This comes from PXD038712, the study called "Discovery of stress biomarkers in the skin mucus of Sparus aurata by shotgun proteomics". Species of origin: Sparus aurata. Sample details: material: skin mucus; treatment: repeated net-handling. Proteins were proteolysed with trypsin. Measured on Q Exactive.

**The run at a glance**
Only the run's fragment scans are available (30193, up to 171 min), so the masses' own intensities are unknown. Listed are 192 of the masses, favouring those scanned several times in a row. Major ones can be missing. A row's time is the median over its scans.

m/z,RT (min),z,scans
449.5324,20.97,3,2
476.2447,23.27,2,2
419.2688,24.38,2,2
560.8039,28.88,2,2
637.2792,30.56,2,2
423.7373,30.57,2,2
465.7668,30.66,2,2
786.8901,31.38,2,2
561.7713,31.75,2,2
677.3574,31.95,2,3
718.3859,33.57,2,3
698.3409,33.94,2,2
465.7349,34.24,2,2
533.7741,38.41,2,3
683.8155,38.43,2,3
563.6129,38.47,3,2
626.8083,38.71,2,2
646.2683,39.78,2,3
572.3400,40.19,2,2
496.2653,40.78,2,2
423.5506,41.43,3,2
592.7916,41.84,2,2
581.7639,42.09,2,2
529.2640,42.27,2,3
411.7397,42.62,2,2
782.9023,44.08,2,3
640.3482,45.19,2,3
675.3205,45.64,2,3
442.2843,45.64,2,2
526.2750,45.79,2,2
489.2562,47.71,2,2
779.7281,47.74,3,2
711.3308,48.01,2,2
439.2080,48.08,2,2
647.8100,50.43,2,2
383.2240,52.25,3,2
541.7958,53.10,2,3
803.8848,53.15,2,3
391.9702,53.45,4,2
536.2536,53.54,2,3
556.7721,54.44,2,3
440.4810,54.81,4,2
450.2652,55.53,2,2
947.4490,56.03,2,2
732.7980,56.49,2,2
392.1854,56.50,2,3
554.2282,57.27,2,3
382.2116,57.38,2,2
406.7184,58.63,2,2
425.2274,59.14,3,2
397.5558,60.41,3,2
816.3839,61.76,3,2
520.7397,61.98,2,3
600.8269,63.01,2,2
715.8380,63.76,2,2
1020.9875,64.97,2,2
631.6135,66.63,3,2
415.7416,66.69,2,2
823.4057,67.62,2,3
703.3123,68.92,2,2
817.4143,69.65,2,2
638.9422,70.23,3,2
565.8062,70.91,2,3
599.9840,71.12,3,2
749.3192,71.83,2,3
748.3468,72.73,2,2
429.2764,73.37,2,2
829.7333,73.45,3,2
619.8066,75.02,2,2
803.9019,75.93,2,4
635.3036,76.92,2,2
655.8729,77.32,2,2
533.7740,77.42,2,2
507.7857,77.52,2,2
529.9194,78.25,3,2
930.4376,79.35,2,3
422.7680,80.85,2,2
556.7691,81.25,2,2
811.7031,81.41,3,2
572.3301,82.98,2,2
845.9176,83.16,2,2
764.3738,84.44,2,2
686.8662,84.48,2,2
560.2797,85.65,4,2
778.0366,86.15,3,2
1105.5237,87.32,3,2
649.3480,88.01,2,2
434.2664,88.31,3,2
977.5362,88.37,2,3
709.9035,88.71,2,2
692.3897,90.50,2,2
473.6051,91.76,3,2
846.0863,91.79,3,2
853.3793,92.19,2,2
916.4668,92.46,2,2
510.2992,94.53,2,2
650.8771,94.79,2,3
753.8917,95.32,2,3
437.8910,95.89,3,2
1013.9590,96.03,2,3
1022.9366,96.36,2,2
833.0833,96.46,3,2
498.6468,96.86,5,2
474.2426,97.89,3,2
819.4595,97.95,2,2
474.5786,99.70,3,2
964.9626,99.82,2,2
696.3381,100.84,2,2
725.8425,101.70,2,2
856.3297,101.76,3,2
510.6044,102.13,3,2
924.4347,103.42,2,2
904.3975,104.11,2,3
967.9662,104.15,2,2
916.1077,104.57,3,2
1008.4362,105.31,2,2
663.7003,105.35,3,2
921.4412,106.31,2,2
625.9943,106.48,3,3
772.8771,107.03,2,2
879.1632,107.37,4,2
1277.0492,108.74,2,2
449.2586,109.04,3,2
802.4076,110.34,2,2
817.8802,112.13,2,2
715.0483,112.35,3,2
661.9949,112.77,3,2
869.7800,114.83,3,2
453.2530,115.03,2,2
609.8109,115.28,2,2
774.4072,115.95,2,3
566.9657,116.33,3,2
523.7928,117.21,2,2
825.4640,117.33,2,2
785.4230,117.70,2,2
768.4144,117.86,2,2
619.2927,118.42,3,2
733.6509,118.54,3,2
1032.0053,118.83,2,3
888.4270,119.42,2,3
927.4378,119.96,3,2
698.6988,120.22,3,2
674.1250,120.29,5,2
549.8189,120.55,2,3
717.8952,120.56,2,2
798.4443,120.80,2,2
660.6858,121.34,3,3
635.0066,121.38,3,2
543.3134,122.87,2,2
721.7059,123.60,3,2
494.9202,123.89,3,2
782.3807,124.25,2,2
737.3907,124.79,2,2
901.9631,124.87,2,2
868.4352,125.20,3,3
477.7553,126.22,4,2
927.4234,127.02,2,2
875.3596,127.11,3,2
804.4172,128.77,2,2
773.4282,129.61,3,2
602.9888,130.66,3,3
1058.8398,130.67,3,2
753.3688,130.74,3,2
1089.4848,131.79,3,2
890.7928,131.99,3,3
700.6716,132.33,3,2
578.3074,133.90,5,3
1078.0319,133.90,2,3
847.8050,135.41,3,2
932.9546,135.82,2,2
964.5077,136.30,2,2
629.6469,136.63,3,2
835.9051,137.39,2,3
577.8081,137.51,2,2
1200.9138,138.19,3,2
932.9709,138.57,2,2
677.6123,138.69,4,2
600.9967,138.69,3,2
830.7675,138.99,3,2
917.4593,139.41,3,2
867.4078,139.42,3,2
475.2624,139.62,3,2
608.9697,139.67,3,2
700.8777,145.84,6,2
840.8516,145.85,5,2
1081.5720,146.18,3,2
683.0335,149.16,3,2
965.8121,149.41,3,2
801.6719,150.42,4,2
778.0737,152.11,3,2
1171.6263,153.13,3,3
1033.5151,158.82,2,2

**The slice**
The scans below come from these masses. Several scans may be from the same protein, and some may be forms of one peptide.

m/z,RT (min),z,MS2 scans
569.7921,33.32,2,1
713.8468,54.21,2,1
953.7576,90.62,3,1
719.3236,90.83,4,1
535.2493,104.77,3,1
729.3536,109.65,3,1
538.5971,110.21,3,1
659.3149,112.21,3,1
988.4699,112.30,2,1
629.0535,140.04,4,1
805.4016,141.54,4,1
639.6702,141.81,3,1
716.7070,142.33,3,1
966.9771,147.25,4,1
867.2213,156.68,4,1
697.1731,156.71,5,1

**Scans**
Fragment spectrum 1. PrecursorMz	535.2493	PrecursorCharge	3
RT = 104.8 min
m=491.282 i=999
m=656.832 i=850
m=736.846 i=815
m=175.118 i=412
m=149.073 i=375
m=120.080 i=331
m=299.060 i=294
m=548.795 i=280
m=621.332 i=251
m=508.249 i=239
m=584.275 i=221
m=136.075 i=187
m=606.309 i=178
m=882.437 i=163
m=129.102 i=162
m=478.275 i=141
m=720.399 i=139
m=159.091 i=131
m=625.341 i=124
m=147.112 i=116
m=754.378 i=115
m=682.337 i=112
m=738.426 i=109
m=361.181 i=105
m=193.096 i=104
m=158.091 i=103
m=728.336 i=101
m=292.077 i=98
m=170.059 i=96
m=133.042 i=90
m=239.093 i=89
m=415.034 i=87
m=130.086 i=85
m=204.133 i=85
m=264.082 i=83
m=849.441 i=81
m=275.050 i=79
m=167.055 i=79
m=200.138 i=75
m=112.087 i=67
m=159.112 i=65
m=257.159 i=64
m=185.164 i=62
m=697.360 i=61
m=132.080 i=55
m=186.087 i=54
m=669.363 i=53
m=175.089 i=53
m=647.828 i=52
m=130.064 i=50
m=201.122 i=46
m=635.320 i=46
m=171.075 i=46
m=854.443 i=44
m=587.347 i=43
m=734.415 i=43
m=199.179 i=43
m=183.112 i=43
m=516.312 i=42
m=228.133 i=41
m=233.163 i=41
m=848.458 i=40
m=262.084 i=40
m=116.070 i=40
Annotation:
imm R-17: 112.087
imm F: 120.080
imm C(cam): 133.042
y(1)-17: 158.091
y(1): 175.118
y(2)-17: 257.159
int C(cam)T: 262.084
a(2): 264.082
b(2): 292.077
y(4): 478.275
y(8)^2+: 491.282
y(9)^2+: 548.795
y(10)^2+: 606.309
y(5): 625.341
y(11)-18^2+: 647.828
y(11)^2+: 656.832
y(12)-17^2+: 728.336
y(12)^2+: 736.846
y(6): 738.426
Potential peptides:
1. MC(cam)TDDSRLFGFVR [very high, 99%]
From: Coactosin-like protein (COTL1, A0A671UQZ4)

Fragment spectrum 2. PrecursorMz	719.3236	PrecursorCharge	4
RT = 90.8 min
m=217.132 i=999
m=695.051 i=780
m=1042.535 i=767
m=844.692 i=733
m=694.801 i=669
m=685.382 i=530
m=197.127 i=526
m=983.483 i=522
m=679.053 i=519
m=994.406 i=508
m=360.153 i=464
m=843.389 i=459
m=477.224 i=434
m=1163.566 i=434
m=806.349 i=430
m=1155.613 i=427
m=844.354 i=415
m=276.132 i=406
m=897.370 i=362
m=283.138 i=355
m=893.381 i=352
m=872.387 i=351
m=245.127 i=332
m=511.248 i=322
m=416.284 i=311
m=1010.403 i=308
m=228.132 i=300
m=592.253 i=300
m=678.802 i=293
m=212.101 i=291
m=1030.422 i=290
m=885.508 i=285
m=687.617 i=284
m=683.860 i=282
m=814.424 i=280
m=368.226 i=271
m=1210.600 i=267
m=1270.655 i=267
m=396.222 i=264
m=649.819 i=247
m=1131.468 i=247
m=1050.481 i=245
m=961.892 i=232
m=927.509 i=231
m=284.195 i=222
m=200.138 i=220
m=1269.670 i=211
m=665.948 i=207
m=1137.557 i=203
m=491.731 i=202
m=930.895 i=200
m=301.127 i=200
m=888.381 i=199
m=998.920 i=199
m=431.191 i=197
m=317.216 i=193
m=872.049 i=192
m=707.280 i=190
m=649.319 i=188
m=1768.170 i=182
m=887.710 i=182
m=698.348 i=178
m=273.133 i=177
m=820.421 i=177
Annotation:
b(2): 197.127
int PFD: 360.153
int PFDA: 431.191
y(5): 477.224
y(6): 592.253
y(7): 707.280
y(8): 806.349
y(25)^3+: 844.354
y(25)^3+ isotope: 844.692
y(26)^3+: 893.381
y(18)^2+: 897.370
y(19)^2+: 961.892
y(10): 994.406
y(20)^2+: 1030.422
y(11): 1131.468
Potential peptides:
1. VPFDAATLHESSAM(ox)AAQHGMVDDGSGEK [high, 90%]
From: Gelsolin (GSN, A0A671YZN2)

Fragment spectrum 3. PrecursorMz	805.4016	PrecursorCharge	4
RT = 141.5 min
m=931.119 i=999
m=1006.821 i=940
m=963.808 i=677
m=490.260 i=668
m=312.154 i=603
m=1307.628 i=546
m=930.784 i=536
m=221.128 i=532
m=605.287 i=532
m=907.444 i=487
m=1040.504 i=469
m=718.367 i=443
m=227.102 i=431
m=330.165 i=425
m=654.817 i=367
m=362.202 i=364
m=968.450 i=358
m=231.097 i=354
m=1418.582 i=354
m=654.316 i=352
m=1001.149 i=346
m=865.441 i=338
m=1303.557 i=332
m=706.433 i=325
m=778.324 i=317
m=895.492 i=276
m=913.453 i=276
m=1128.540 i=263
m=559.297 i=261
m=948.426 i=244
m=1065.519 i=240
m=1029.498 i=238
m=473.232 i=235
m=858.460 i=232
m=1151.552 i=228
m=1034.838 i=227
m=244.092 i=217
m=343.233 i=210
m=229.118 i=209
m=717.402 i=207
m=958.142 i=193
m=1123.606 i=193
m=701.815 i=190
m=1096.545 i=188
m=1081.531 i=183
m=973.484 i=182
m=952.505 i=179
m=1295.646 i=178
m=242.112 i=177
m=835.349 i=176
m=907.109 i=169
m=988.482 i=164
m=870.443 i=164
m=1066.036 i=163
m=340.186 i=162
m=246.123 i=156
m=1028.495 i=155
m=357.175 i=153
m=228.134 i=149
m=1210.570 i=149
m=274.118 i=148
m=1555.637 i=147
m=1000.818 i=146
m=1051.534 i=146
Annotation:
int LN: 228.134
int EV: 229.118
int TE: 231.097
int QD: 244.092
b(3)-18: 312.154
b(3): 330.165
int IQD: 357.175
y(4): 362.202
y(5)-17: 473.232
y(5): 490.260
y(6): 605.287
y(7): 718.367
y(13)^2+: 778.324
y(14)^2+: 835.349
y(8): 865.441
y(23)^3+: 907.109
y(23)^3+ isotope: 907.444
y(24)^3+: 930.784
y(24)^3+ isotope: 931.119
y(16)^2+: 948.426
y(25)^3+: 963.808
y(26)^3+: 1006.821
y(9): 1028.495
y(27)^3+: 1040.504
y(11): 1303.557
y(12): 1418.582
y(13): 1555.637
Potential peptides:
1. VTEVATRPLIQDLLNHDDC(cam)YFLDQGGTK [very high, 99%]
From: Advillin (AVIL, A0A671YD41)

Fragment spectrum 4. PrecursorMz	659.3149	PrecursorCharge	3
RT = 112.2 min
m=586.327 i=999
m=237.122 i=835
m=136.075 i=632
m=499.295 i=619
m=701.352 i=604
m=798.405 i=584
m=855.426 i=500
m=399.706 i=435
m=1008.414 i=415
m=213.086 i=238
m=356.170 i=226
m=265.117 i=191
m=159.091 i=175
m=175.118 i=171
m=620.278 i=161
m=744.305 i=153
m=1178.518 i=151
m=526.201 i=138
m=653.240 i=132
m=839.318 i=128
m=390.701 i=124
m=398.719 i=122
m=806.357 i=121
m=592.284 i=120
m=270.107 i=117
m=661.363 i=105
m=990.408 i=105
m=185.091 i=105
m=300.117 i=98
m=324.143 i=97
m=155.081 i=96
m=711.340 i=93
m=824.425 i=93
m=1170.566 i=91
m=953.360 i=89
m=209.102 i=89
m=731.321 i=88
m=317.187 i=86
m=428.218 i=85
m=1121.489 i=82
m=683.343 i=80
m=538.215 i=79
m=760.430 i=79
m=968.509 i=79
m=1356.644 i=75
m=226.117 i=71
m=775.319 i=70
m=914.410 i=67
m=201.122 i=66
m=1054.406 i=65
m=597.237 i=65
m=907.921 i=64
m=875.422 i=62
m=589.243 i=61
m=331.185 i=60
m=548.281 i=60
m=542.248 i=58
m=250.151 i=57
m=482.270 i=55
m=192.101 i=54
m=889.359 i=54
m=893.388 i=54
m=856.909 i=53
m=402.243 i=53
Annotation:
imm Y: 136.075
int GP: 155.081
imm W: 159.091
y(1): 175.118
int SP: 185.091
int AH: 209.102
int PD: 213.086
int PQ: 226.117
a(2): 237.122
y(4)^2+: 250.151
b(2): 265.117
int GPD: 270.107
int PDS: 300.117
int HW: 324.143
int FAH: 356.170
y(7)-18^2+: 390.701
y(7)^2+: 399.706
y(3): 402.243
y(8)^2+: 428.218
y(4)-17: 482.270
y(4): 499.295
int HWSD: 526.201
int FAHW: 542.248
y(5): 586.327
a(5): 592.284
b(5): 620.278
y(6)-18: 683.343
y(6): 701.352
y(7): 798.405
b(6): 806.357
y(8): 855.426
b(7): 893.388
y(9): 968.509
b(8)-18: 990.408
b(8): 1008.414
b(9): 1121.489
y(11): 1170.566
b(10): 1178.518
y(12): 1356.644
Potential peptides:
1. TYFAHWSDLGPDSPQVR [very high, 99%]
From: Alpha-2 globin (Q19LH2)

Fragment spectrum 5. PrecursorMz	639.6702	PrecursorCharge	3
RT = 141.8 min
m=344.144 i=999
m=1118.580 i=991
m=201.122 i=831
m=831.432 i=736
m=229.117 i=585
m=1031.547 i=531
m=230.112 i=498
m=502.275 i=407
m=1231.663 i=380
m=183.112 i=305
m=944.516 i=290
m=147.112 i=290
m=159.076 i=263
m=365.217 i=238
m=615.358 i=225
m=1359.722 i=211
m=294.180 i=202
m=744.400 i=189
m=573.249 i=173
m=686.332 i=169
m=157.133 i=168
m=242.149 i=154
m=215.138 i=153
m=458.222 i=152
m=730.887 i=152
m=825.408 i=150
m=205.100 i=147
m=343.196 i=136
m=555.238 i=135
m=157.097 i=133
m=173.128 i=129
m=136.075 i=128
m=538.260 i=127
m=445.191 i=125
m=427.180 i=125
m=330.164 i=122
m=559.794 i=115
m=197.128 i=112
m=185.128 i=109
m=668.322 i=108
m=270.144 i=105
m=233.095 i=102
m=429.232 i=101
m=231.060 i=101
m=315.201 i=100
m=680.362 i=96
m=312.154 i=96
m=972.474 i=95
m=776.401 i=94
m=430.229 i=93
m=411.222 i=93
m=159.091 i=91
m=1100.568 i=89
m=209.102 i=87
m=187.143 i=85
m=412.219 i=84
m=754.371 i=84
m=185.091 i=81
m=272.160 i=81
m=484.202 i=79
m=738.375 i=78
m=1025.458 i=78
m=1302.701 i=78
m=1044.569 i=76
Annotation:
y(1): 147.112
int AL-28: 157.133
int TG: 159.076
y(3)^2+: 183.112
int AL: 185.128
int LT-28: 187.143
int LT-18: 197.128
a(2): 201.122
int HA: 209.102
int LT: 215.138
b(2): 229.117
int TGA: 230.112
int DD: 231.060
int GAL: 242.149
int LTG: 272.160
y(2): 294.180
int DLT-18: 312.154
int DLT: 330.164
int LTGA: 343.196
b(3): 344.144
y(3): 365.217
int DDLT: 445.191
y(4): 502.275
y(10)^2+: 559.794
y(5): 615.358
b(7)-18: 668.322
y(13)^2+: 680.362
b(7): 686.332
y(14)^2+: 730.887
y(6): 744.400
y(7): 831.432
y(8): 944.516
y(9): 1031.547
y(10)-18: 1100.568
y(10): 1118.580
y(11): 1231.663
y(12): 1302.701
y(13): 1359.722
Potential peptides:
1. IDDLTGALSSLSELHAFK [very high, 99%]
From: Alpha-2 globin (Q19LH2)

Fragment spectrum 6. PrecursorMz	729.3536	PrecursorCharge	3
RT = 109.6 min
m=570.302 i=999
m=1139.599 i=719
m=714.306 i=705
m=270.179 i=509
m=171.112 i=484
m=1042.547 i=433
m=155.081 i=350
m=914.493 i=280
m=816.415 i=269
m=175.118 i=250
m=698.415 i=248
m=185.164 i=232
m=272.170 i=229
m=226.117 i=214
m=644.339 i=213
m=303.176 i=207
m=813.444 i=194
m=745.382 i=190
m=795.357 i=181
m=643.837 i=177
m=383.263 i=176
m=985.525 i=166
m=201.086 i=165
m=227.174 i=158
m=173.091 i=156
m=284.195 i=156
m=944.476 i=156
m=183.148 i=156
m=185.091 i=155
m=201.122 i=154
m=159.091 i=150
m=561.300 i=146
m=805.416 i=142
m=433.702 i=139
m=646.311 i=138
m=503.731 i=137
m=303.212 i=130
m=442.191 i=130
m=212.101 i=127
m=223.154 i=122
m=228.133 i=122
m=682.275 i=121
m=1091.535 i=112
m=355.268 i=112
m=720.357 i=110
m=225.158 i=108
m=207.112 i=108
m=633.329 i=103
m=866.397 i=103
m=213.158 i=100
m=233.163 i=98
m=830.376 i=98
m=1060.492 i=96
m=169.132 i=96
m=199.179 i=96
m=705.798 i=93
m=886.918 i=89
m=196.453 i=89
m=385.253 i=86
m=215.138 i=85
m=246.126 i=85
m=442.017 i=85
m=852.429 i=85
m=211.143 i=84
Annotation:
y(1): 175.118
y(2): 303.176
b(8)^2+: 433.702
b(10)-18^2+: 503.731
y(5): 646.311
b(6): 682.275
y(6): 745.382
b(7): 795.357
y(7): 816.415
b(8): 866.397
y(8): 944.476
y(9): 1091.535
Potential peptides:
1. HATQDELAASAFQAVDLDQR [very high, 99%]
From: Advillin (AVIL, A0A671YD41)

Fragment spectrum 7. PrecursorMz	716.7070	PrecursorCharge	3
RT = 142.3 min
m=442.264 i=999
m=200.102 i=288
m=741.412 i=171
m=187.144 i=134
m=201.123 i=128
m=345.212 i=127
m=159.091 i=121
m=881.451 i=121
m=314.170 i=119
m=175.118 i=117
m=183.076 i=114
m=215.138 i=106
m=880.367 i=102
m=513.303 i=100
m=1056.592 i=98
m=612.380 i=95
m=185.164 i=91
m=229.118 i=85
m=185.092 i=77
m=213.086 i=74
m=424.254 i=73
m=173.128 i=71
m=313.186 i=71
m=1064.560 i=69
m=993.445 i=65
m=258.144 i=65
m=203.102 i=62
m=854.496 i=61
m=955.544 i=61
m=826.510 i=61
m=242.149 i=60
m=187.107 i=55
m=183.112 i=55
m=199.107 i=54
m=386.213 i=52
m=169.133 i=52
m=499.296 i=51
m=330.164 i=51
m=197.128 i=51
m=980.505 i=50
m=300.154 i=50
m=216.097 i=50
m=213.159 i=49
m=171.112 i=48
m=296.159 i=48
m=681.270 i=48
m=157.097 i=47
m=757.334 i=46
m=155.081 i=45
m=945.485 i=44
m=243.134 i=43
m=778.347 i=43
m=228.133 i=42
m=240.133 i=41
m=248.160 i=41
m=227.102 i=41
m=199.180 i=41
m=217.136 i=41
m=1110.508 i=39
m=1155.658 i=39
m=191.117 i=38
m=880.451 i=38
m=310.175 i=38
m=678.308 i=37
Annotation:
int PT-28: 171.112
int LS-28: 173.128
b(2)-17: 183.076
int LS-18: 183.112
int TT-18: 185.092
int IV-28: 185.164
int TL-28: 187.144
int TL-18: 197.128
int PT: 199.107
b(2): 200.102
int LS: 201.123
int TT: 203.102
int IV: 213.159
int TL: 215.138
int DI: 229.118
int QL: 242.149
y(2): 248.160
b(3)-17: 296.159
int DLA: 300.154
b(3): 313.186
int TLD: 330.164
y(3): 345.212
y(4)-18: 424.254
y(4): 442.264
y(5): 513.303
b(6): 678.308
y(7): 741.412
y(8): 854.496
b(8): 880.367
y(9): 955.544
b(9): 993.445
y(10): 1056.592
y(11): 1155.658
Potential peptides:
1. AQLSDYSDIVTTLDLAPPTK [very high, 99%]
From: RAD21 cohesin complex component a (RAD21, A0A671X6B4)

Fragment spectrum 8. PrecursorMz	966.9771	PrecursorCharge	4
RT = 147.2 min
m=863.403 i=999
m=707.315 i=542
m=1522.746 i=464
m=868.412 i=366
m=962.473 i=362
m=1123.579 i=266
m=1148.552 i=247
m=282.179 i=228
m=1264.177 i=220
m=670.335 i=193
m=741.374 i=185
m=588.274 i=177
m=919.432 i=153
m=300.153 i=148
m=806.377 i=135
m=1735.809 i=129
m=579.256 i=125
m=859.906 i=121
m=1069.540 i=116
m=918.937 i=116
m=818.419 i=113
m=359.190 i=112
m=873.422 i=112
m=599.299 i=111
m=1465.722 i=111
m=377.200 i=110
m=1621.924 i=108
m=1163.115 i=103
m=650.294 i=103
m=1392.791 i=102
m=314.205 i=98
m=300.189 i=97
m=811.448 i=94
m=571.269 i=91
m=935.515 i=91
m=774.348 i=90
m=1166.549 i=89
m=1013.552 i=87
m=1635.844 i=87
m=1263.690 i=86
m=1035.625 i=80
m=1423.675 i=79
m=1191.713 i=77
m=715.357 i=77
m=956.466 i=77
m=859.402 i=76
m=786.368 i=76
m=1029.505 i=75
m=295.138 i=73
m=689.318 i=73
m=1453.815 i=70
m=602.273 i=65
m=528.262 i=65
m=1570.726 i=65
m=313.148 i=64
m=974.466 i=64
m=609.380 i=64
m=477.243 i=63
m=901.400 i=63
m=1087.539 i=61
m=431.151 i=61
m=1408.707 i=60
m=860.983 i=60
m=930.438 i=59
Annotation:
b(3): 300.153
int TPGG: 313.148
int LVT: 314.205
y(3)-18: 359.190
y(3): 377.200
int NSND: 431.151
b(5): 528.262
y(5): 579.256
int PGGTFQ: 588.274
b(6): 599.299
y(6): 650.294
b(7): 670.335
y(7): 707.315
b(8): 741.374
y(8): 806.377
y(17)-18^2+: 859.402
y(17)-17^2+: 859.906
y(9): 863.403
y(17)^2+: 868.412
y(18)^2+: 918.937
y(18)^2+ isotope: 919.432
b(10): 956.466
y(10): 962.473
b(11): 1069.540
y(11): 1148.552
b(12)-17: 1166.549
y(13): 1423.675
b(16): 1570.726
y(17): 1735.809
Potential peptides:
1. AVELDAAASQLNSNDAFVLVTPGGTFQWVGVGASDTEK [very high, 99%]
From: Gelsolin (GSN, A0A671YZN2)

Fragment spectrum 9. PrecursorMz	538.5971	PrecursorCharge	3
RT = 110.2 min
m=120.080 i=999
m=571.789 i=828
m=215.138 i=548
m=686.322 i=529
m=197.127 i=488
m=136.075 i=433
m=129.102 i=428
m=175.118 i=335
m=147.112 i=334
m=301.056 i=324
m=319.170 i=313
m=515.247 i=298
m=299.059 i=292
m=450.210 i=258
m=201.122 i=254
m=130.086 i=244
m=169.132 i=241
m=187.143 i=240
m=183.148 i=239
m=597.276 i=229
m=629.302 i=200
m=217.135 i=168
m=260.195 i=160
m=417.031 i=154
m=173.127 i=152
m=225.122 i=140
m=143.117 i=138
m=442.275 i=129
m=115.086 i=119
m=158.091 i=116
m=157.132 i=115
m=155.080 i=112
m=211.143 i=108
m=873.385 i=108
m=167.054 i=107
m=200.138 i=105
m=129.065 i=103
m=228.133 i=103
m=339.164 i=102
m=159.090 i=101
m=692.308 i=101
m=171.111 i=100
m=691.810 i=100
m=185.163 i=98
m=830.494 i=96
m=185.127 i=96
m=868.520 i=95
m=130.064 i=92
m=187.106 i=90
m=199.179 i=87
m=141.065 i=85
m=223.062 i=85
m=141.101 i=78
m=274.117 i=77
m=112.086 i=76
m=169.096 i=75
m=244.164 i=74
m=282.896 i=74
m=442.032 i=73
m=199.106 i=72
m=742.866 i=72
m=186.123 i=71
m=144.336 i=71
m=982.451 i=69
Annotation:
imm R-17: 112.086
imm F: 120.080
y(1)-17: 158.091
y(1): 175.118
int LN-28: 200.138
a(2): 215.138
b(2)-18: 225.122
int LN: 228.133
y(3): 319.170
b(3)-18: 339.164
y(4): 450.210
y(8)^2+: 515.247
y(9)^2+: 571.789
y(5): 597.276
y(10)^2+: 629.302
y(11)^2+: 686.322
y(12)^2+: 742.866
y(7): 873.385
Potential peptides:
1. ELNDIRFEFMSGR [very high, 99%]
From: non-specific serine/threonine protein kinase (oxsr1, A0A671YA20)

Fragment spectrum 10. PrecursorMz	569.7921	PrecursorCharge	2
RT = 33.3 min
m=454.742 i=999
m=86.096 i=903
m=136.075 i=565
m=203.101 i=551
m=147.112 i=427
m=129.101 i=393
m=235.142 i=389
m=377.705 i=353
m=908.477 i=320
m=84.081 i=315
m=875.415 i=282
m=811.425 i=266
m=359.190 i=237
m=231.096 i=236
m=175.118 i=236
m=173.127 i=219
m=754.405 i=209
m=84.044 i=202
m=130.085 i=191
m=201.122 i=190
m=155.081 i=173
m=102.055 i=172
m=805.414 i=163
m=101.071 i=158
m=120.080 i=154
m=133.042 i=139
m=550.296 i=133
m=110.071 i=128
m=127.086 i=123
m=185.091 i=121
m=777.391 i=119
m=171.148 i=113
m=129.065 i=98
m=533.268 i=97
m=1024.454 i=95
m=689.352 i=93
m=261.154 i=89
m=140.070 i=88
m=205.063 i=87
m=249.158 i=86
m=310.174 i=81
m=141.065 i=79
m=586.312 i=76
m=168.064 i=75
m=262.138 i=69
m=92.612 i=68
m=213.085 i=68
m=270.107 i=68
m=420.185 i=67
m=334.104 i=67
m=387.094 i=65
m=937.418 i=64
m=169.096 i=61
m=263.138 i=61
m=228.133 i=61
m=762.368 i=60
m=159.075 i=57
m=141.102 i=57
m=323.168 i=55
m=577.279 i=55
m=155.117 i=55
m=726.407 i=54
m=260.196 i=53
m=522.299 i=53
Annotation:
imm E-18: 84.044
imm K-17: 84.081
imm L/I: 86.096
imm E: 102.055
int PG-28: 127.086
y(1)-18: 129.101
y(1)-17: 130.085
int PA-28: 141.102
y(1): 147.112
int PG: 155.081
int PA: 169.096
a(2): 203.101
b(2)-18: 213.085
int NL: 228.133
b(2): 231.096
y(2): 262.138
int PGPA: 323.168
y(3): 359.190
y(7)^2+: 377.705
y(9)^2+: 454.742
int PGPANL: 550.296
y(5): 586.312
y(7): 754.405
b(8)-18: 762.368
y(8): 811.425
y(9): 908.477
Potential peptides:
1. TEPGPANLPDK [very high, 99%]
From: RAD21 cohesin complex component a (RAD21, A0A671X6B4)

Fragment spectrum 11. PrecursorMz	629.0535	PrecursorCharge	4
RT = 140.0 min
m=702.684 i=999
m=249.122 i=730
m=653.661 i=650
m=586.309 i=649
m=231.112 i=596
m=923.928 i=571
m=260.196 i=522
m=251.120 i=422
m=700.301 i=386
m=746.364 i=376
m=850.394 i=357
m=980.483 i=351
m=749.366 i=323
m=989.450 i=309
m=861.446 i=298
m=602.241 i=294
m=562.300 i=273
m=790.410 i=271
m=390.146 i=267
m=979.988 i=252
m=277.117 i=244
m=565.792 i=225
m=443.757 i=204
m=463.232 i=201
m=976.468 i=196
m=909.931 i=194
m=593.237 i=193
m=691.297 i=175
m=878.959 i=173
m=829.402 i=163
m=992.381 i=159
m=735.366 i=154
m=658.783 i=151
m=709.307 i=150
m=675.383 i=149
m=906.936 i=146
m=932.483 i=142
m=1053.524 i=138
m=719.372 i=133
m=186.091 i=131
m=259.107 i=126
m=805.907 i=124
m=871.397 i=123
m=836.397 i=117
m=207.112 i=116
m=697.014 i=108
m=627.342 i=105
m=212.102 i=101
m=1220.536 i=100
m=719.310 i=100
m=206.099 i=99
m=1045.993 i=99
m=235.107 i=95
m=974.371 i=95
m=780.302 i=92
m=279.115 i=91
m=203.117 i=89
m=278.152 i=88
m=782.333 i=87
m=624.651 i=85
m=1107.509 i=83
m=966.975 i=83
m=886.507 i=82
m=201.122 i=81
Annotation:
int FS-28: 207.112
int FS: 235.107
a(2): 249.122
int FM-28: 251.120
b(2)-18: 259.107
y(2): 260.196
b(2): 277.117
int FM: 279.115
b(3)-18: 390.146
y(7)^2+: 443.757
y(9)^2+: 565.792
y(14)^3+: 586.309
y(15)^3+: 624.651
y(16)^3+: 653.661
y(17)^3+: 702.684
y(12)-18^2+: 735.366
y(18)^3+: 746.364
y(14)^2+: 878.959
y(7): 886.507
y(16)^2+: 979.988
y(16)^2+ isotope: 980.483
y(17)^2+: 1053.524
Potential peptides:
1. EFMFSDLRELDEDNIRNELK [high, 90%]
From: Coactosin-like protein (COTL1, A0A671UQZ4)

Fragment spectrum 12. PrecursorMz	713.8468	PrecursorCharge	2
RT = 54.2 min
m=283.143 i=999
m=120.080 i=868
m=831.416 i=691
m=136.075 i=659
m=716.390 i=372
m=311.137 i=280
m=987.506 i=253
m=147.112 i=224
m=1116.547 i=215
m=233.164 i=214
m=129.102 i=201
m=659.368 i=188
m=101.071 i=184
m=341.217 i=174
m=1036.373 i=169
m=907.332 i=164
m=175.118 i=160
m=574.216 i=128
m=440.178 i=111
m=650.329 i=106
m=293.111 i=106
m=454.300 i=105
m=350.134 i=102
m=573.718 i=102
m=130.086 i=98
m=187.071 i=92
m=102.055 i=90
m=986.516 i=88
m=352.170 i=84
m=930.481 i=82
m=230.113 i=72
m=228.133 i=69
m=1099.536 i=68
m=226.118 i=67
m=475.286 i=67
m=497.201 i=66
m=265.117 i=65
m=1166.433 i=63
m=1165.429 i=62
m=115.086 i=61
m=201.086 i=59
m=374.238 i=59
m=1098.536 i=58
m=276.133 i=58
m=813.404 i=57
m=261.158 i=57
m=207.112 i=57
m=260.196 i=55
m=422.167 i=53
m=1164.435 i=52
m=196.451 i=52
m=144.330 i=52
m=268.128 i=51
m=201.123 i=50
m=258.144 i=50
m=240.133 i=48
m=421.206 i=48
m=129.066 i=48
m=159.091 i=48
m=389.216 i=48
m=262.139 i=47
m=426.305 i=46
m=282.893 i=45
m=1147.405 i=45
Annotation:
imm Q: 101.071
imm E: 102.055
imm F: 120.080
y(1)-18: 129.102
y(1)-17: 130.086
imm Y: 136.075
y(1): 147.112
int EG: 187.071
int QV: 228.133
int TQ: 230.113
int YE-28: 265.117
a(2): 283.143
int YE: 293.111
b(2): 311.137
int YEG: 350.134
y(3): 374.238
b(3)-18: 422.167
b(3): 440.178
y(4): 475.286
b(4): 497.201
y(6): 659.368
y(7): 716.390
y(8)-18: 813.404
y(8): 831.416
y(9): 930.481
y(10): 987.506
y(11)-18: 1098.536
y(11)-18 isotope: 1099.536
y(11): 1116.547
Potential peptides:
1. FYEGVN(deam)GPSTQVK [very high, 99%]
From: a variant or close relative of Eukaryotic translation elongation factor 1 delta a (guanine nucleotide exchange protein) (eef1da, A0A671VK25)

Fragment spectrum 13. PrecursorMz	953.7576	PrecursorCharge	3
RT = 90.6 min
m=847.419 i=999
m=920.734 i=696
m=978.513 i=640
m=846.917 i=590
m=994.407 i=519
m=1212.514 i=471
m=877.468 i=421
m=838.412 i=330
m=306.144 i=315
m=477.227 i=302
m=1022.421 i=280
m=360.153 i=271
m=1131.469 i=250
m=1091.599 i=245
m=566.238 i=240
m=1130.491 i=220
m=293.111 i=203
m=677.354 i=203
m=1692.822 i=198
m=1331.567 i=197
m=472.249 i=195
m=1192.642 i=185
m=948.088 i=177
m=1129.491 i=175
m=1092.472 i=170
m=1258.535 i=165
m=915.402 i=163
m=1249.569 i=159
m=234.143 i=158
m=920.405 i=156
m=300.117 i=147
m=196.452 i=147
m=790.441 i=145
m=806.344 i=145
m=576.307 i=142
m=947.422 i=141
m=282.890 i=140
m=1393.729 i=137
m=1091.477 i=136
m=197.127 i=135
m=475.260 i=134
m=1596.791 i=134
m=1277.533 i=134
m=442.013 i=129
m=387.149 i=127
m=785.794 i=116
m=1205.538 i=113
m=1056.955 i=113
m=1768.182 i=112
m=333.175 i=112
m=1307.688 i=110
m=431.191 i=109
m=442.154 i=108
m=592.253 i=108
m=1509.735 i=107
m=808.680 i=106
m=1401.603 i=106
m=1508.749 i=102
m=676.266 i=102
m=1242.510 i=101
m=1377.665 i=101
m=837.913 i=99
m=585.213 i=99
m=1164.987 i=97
Annotation:
b(2): 197.127
y(3): 333.175
int PFD: 360.153
int VDDG: 387.149
int PFDA: 431.191
y(5): 477.227
y(11)^2+: 566.238
y(6): 592.253
y(8): 806.344
y(27)^3+: 920.405
y(27)^3+ isotope: 920.734
precursor-18^3+: 947.422
y(10): 994.407
y(20)^2+: 1022.421
y(22)^2+: 1129.491
y(11): 1131.469
y(26)^2+: 1331.567
y(14): 1401.603
Potential peptides:
1. VPFDAATLHESSAMAAQHGMVDDGSGEK via the M+1 peak [high, 85%]
From: Gelsolin (GSN, A0A671YZN2)

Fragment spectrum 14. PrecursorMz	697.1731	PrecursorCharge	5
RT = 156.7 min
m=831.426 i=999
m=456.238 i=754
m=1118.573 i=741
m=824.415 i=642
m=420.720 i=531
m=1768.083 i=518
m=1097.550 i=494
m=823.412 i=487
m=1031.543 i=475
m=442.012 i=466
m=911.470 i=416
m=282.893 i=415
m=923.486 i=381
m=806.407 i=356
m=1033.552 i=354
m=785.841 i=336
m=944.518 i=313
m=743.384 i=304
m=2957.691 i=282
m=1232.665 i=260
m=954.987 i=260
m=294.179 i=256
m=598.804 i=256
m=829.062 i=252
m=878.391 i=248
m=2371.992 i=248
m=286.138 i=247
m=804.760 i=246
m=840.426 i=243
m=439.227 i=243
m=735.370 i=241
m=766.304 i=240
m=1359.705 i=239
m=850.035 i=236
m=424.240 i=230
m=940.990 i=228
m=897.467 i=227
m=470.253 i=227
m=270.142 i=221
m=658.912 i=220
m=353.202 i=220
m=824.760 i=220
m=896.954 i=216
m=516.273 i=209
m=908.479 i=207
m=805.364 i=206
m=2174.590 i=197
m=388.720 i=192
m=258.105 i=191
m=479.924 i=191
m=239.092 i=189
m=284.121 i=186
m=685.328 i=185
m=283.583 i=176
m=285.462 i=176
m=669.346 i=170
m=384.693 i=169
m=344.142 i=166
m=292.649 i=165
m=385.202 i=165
Against scan 5, the neutral mass is about 1564.84 Da heavier. Shared peaks include that scan's y(2), y(7), y(8), y(9), y(10) and y(13).
Annotation:
int GEA: 258.105
int VGE: 286.138
y(2): 294.179
int IDD: 344.142
b(7)^2+: 385.202
b(8)^2+: 420.720
b(9)^2+: 456.238
b(15)^3+: 479.924
y(9)^2+: 516.273
b(12)^2+: 598.804
b(8)-17: 823.412
y(24)^3+: 824.760
y(7): 831.426
b(8): 840.426
b(18)^2+: 897.467
b(9): 911.470
y(8): 944.518
b(19)^2+: 954.987
y(9): 1031.543
y(10): 1118.573
y(13): 1359.705
Potential peptides:
1. KHGSVIM(ox)AAVGEAIGKIDDLTGALSSLSELHAFK [high, 90%]
From: Alpha-2 globin (Q19LH2)

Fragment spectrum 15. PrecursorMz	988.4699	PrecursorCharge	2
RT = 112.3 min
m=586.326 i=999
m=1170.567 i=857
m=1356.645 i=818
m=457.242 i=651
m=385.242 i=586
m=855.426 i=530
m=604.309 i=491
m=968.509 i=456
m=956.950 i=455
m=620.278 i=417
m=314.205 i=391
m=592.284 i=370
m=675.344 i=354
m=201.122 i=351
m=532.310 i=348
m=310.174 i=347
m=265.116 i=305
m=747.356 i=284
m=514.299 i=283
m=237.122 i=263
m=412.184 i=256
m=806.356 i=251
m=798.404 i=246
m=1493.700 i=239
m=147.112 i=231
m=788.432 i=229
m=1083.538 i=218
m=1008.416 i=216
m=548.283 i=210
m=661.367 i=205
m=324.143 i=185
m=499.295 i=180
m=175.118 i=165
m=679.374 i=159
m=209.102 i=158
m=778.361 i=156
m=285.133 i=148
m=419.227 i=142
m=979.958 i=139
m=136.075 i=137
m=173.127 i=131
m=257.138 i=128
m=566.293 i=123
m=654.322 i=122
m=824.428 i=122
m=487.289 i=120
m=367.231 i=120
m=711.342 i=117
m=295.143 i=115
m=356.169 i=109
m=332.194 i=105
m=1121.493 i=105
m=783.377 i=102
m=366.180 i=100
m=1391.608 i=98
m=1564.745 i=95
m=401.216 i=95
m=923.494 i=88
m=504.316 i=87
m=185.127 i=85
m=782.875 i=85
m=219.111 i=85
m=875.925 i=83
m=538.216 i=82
Same neutral mass as scan 4, at another charge and at about the same time. Recurring here: that scan's y(1), y(4), y(5), y(7), y(8), y(9), y(11) and y(12).
Annotation:
imm Y: 136.075
y(1): 175.118
int AH: 209.102
int FA: 219.111
a(2): 237.122
b(2): 265.116
int HW: 324.143
int FAH: 356.169
b(3): 412.184
y(4): 499.295
y(5): 586.326
a(5): 592.284
b(5): 620.278
y(13)^2+: 747.356
a(6): 778.361
y(14)^2+: 782.875
y(14)^2+ isotope: 783.377
y(7): 798.404
b(6): 806.356
y(8): 855.426
y(9): 968.509
b(8): 1008.416
y(10): 1083.538
b(9): 1121.493
y(11): 1170.567
y(12): 1356.645
y(13): 1493.700
y(14): 1564.745
Potential peptides:
1. TYFAHWSDLGPDSPQVR [very high, 99%]
From: Alpha-2 globin (Q19LH2)

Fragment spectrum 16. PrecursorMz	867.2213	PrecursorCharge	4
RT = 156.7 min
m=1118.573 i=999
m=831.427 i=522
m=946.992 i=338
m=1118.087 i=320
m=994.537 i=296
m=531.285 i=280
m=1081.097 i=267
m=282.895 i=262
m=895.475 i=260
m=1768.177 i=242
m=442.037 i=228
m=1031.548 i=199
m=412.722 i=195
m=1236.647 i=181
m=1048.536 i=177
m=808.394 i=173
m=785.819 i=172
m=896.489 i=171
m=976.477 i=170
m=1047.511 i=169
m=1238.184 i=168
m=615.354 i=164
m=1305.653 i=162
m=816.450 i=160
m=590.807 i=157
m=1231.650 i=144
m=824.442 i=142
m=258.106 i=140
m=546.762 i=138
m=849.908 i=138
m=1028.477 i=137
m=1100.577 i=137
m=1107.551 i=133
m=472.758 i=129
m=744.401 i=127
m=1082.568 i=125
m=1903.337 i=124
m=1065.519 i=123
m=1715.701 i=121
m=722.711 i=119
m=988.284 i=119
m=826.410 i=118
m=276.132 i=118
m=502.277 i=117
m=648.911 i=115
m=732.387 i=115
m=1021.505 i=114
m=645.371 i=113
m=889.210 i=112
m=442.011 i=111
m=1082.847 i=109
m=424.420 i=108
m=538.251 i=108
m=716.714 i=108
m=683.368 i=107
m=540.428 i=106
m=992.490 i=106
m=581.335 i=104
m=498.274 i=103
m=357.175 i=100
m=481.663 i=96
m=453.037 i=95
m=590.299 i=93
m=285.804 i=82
Relative to scan 14, this peptide measures about 15.97 Da lighter. Recurring here: scan 14's y(7), y(9) and y(10). Moved by the same mass, divided by the ion's charge: scan 14's b(8) to 824.442, b(8)^2+ to 412.722, b(12)^2+ to 590.807, b(19)^2+ to 946.992.
Annotation:
int GEA: 258.106
int AVGE: 357.175
b(8)^2+: 412.722
y(8)^2+: 472.758
y(4): 502.277
b(12)^2+: 590.807
y(5): 615.354
y(6): 744.401
b(8): 824.442
y(7): 831.427
b(9): 895.475
b(19)^2+: 946.992
b(10): 994.537
y(9): 1031.548
y(31)^3+: 1048.536
b(22)^2+: 1082.568
y(10)-18: 1100.577
b(23)^2+: 1118.087
y(10): 1118.573
y(11): 1231.650
y(24)^2+: 1236.647
Potential peptides:
1. KHGSVIMAAVGEAIGKIDDLTGALSSLSELHAFK [high, 90%]
From: Alpha-2 globin (Q19LH2)

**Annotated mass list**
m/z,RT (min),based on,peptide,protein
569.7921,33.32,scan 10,TEPGPANLPDK,RAD21
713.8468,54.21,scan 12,FYEGVN(deam)GPSTQVK,a variant or close relative of eef1da
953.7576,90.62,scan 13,VPFDAATLHESSAMAAQHGMVDDGSGEK via the M+1 peak,GSN
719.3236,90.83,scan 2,VPFDAATLHESSAM(ox)AAQHGMVDDGSGEK,GSN
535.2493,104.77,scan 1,MC(cam)TDDSRLFGFVR,COTL1
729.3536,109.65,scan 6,HATQDELAASAFQAVDLDQR,AVIL
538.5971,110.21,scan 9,ELNDIRFEFMSGR,oxsr1
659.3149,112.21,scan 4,TYFAHWSDLGPDSPQVR,Alpha-2 globin (Q19LH2)
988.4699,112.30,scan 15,TYFAHWSDLGPDSPQVR,Alpha-2 globin (Q19LH2)
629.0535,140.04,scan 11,EFMFSDLRELDEDNIRNELK,COTL1
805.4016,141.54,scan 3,VTEVATRPLIQDLLNHDDC(cam)YFLDQGGTK,AVIL
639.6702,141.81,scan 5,IDDLTGALSSLSELHAFK,Alpha-2 globin (Q19LH2)
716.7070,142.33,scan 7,AQLSDYSDIVTTLDLAPPTK,RAD21
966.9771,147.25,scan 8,AVELDAAASQLNSNDAFVLVTPGGTFQWVGVGASDTEK,GSN
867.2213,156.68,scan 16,KHGSVIMAAVGEAIGKIDDLTGALSSLSELHAFK,Alpha-2 globin (Q19LH2)
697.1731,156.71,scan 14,KHGSVIM(ox)AAVGEAIGKIDDLTGALSSLSELHAFK,Alpha-2 globin (Q19LH2)

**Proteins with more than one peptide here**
- Scans 1 and 11: 2 peptides of Coactosin-like protein (COTL1, A0A671UQZ4). These scans cover residues 51-63 and 111-130 of its 142 residues.
- Scans 2, 8 and 13: 2 peptides of Gelsolin (GSN, A0A671YZN2). These scans cover residues 409-436 and 567-604 of its 770 residues.
- Scans 3 and 6: 2 peptides of Advillin (AVIL, A0A671YD41). These scans cover residues 262-289 and 445-464 of its 822 residues.
- Scans 4, 5, 14, 15 and 16: 3 peptides of Alpha-2 globin (Q19LH2). These scans cover residues 42-92 of its 143 residues.
- Scans 7 and 10: 2 peptides of RAD21 cohesin complex component a (RAD21, A0A671X6B4). These scans cover residues 194-204 and 337-356 of its 639 residues.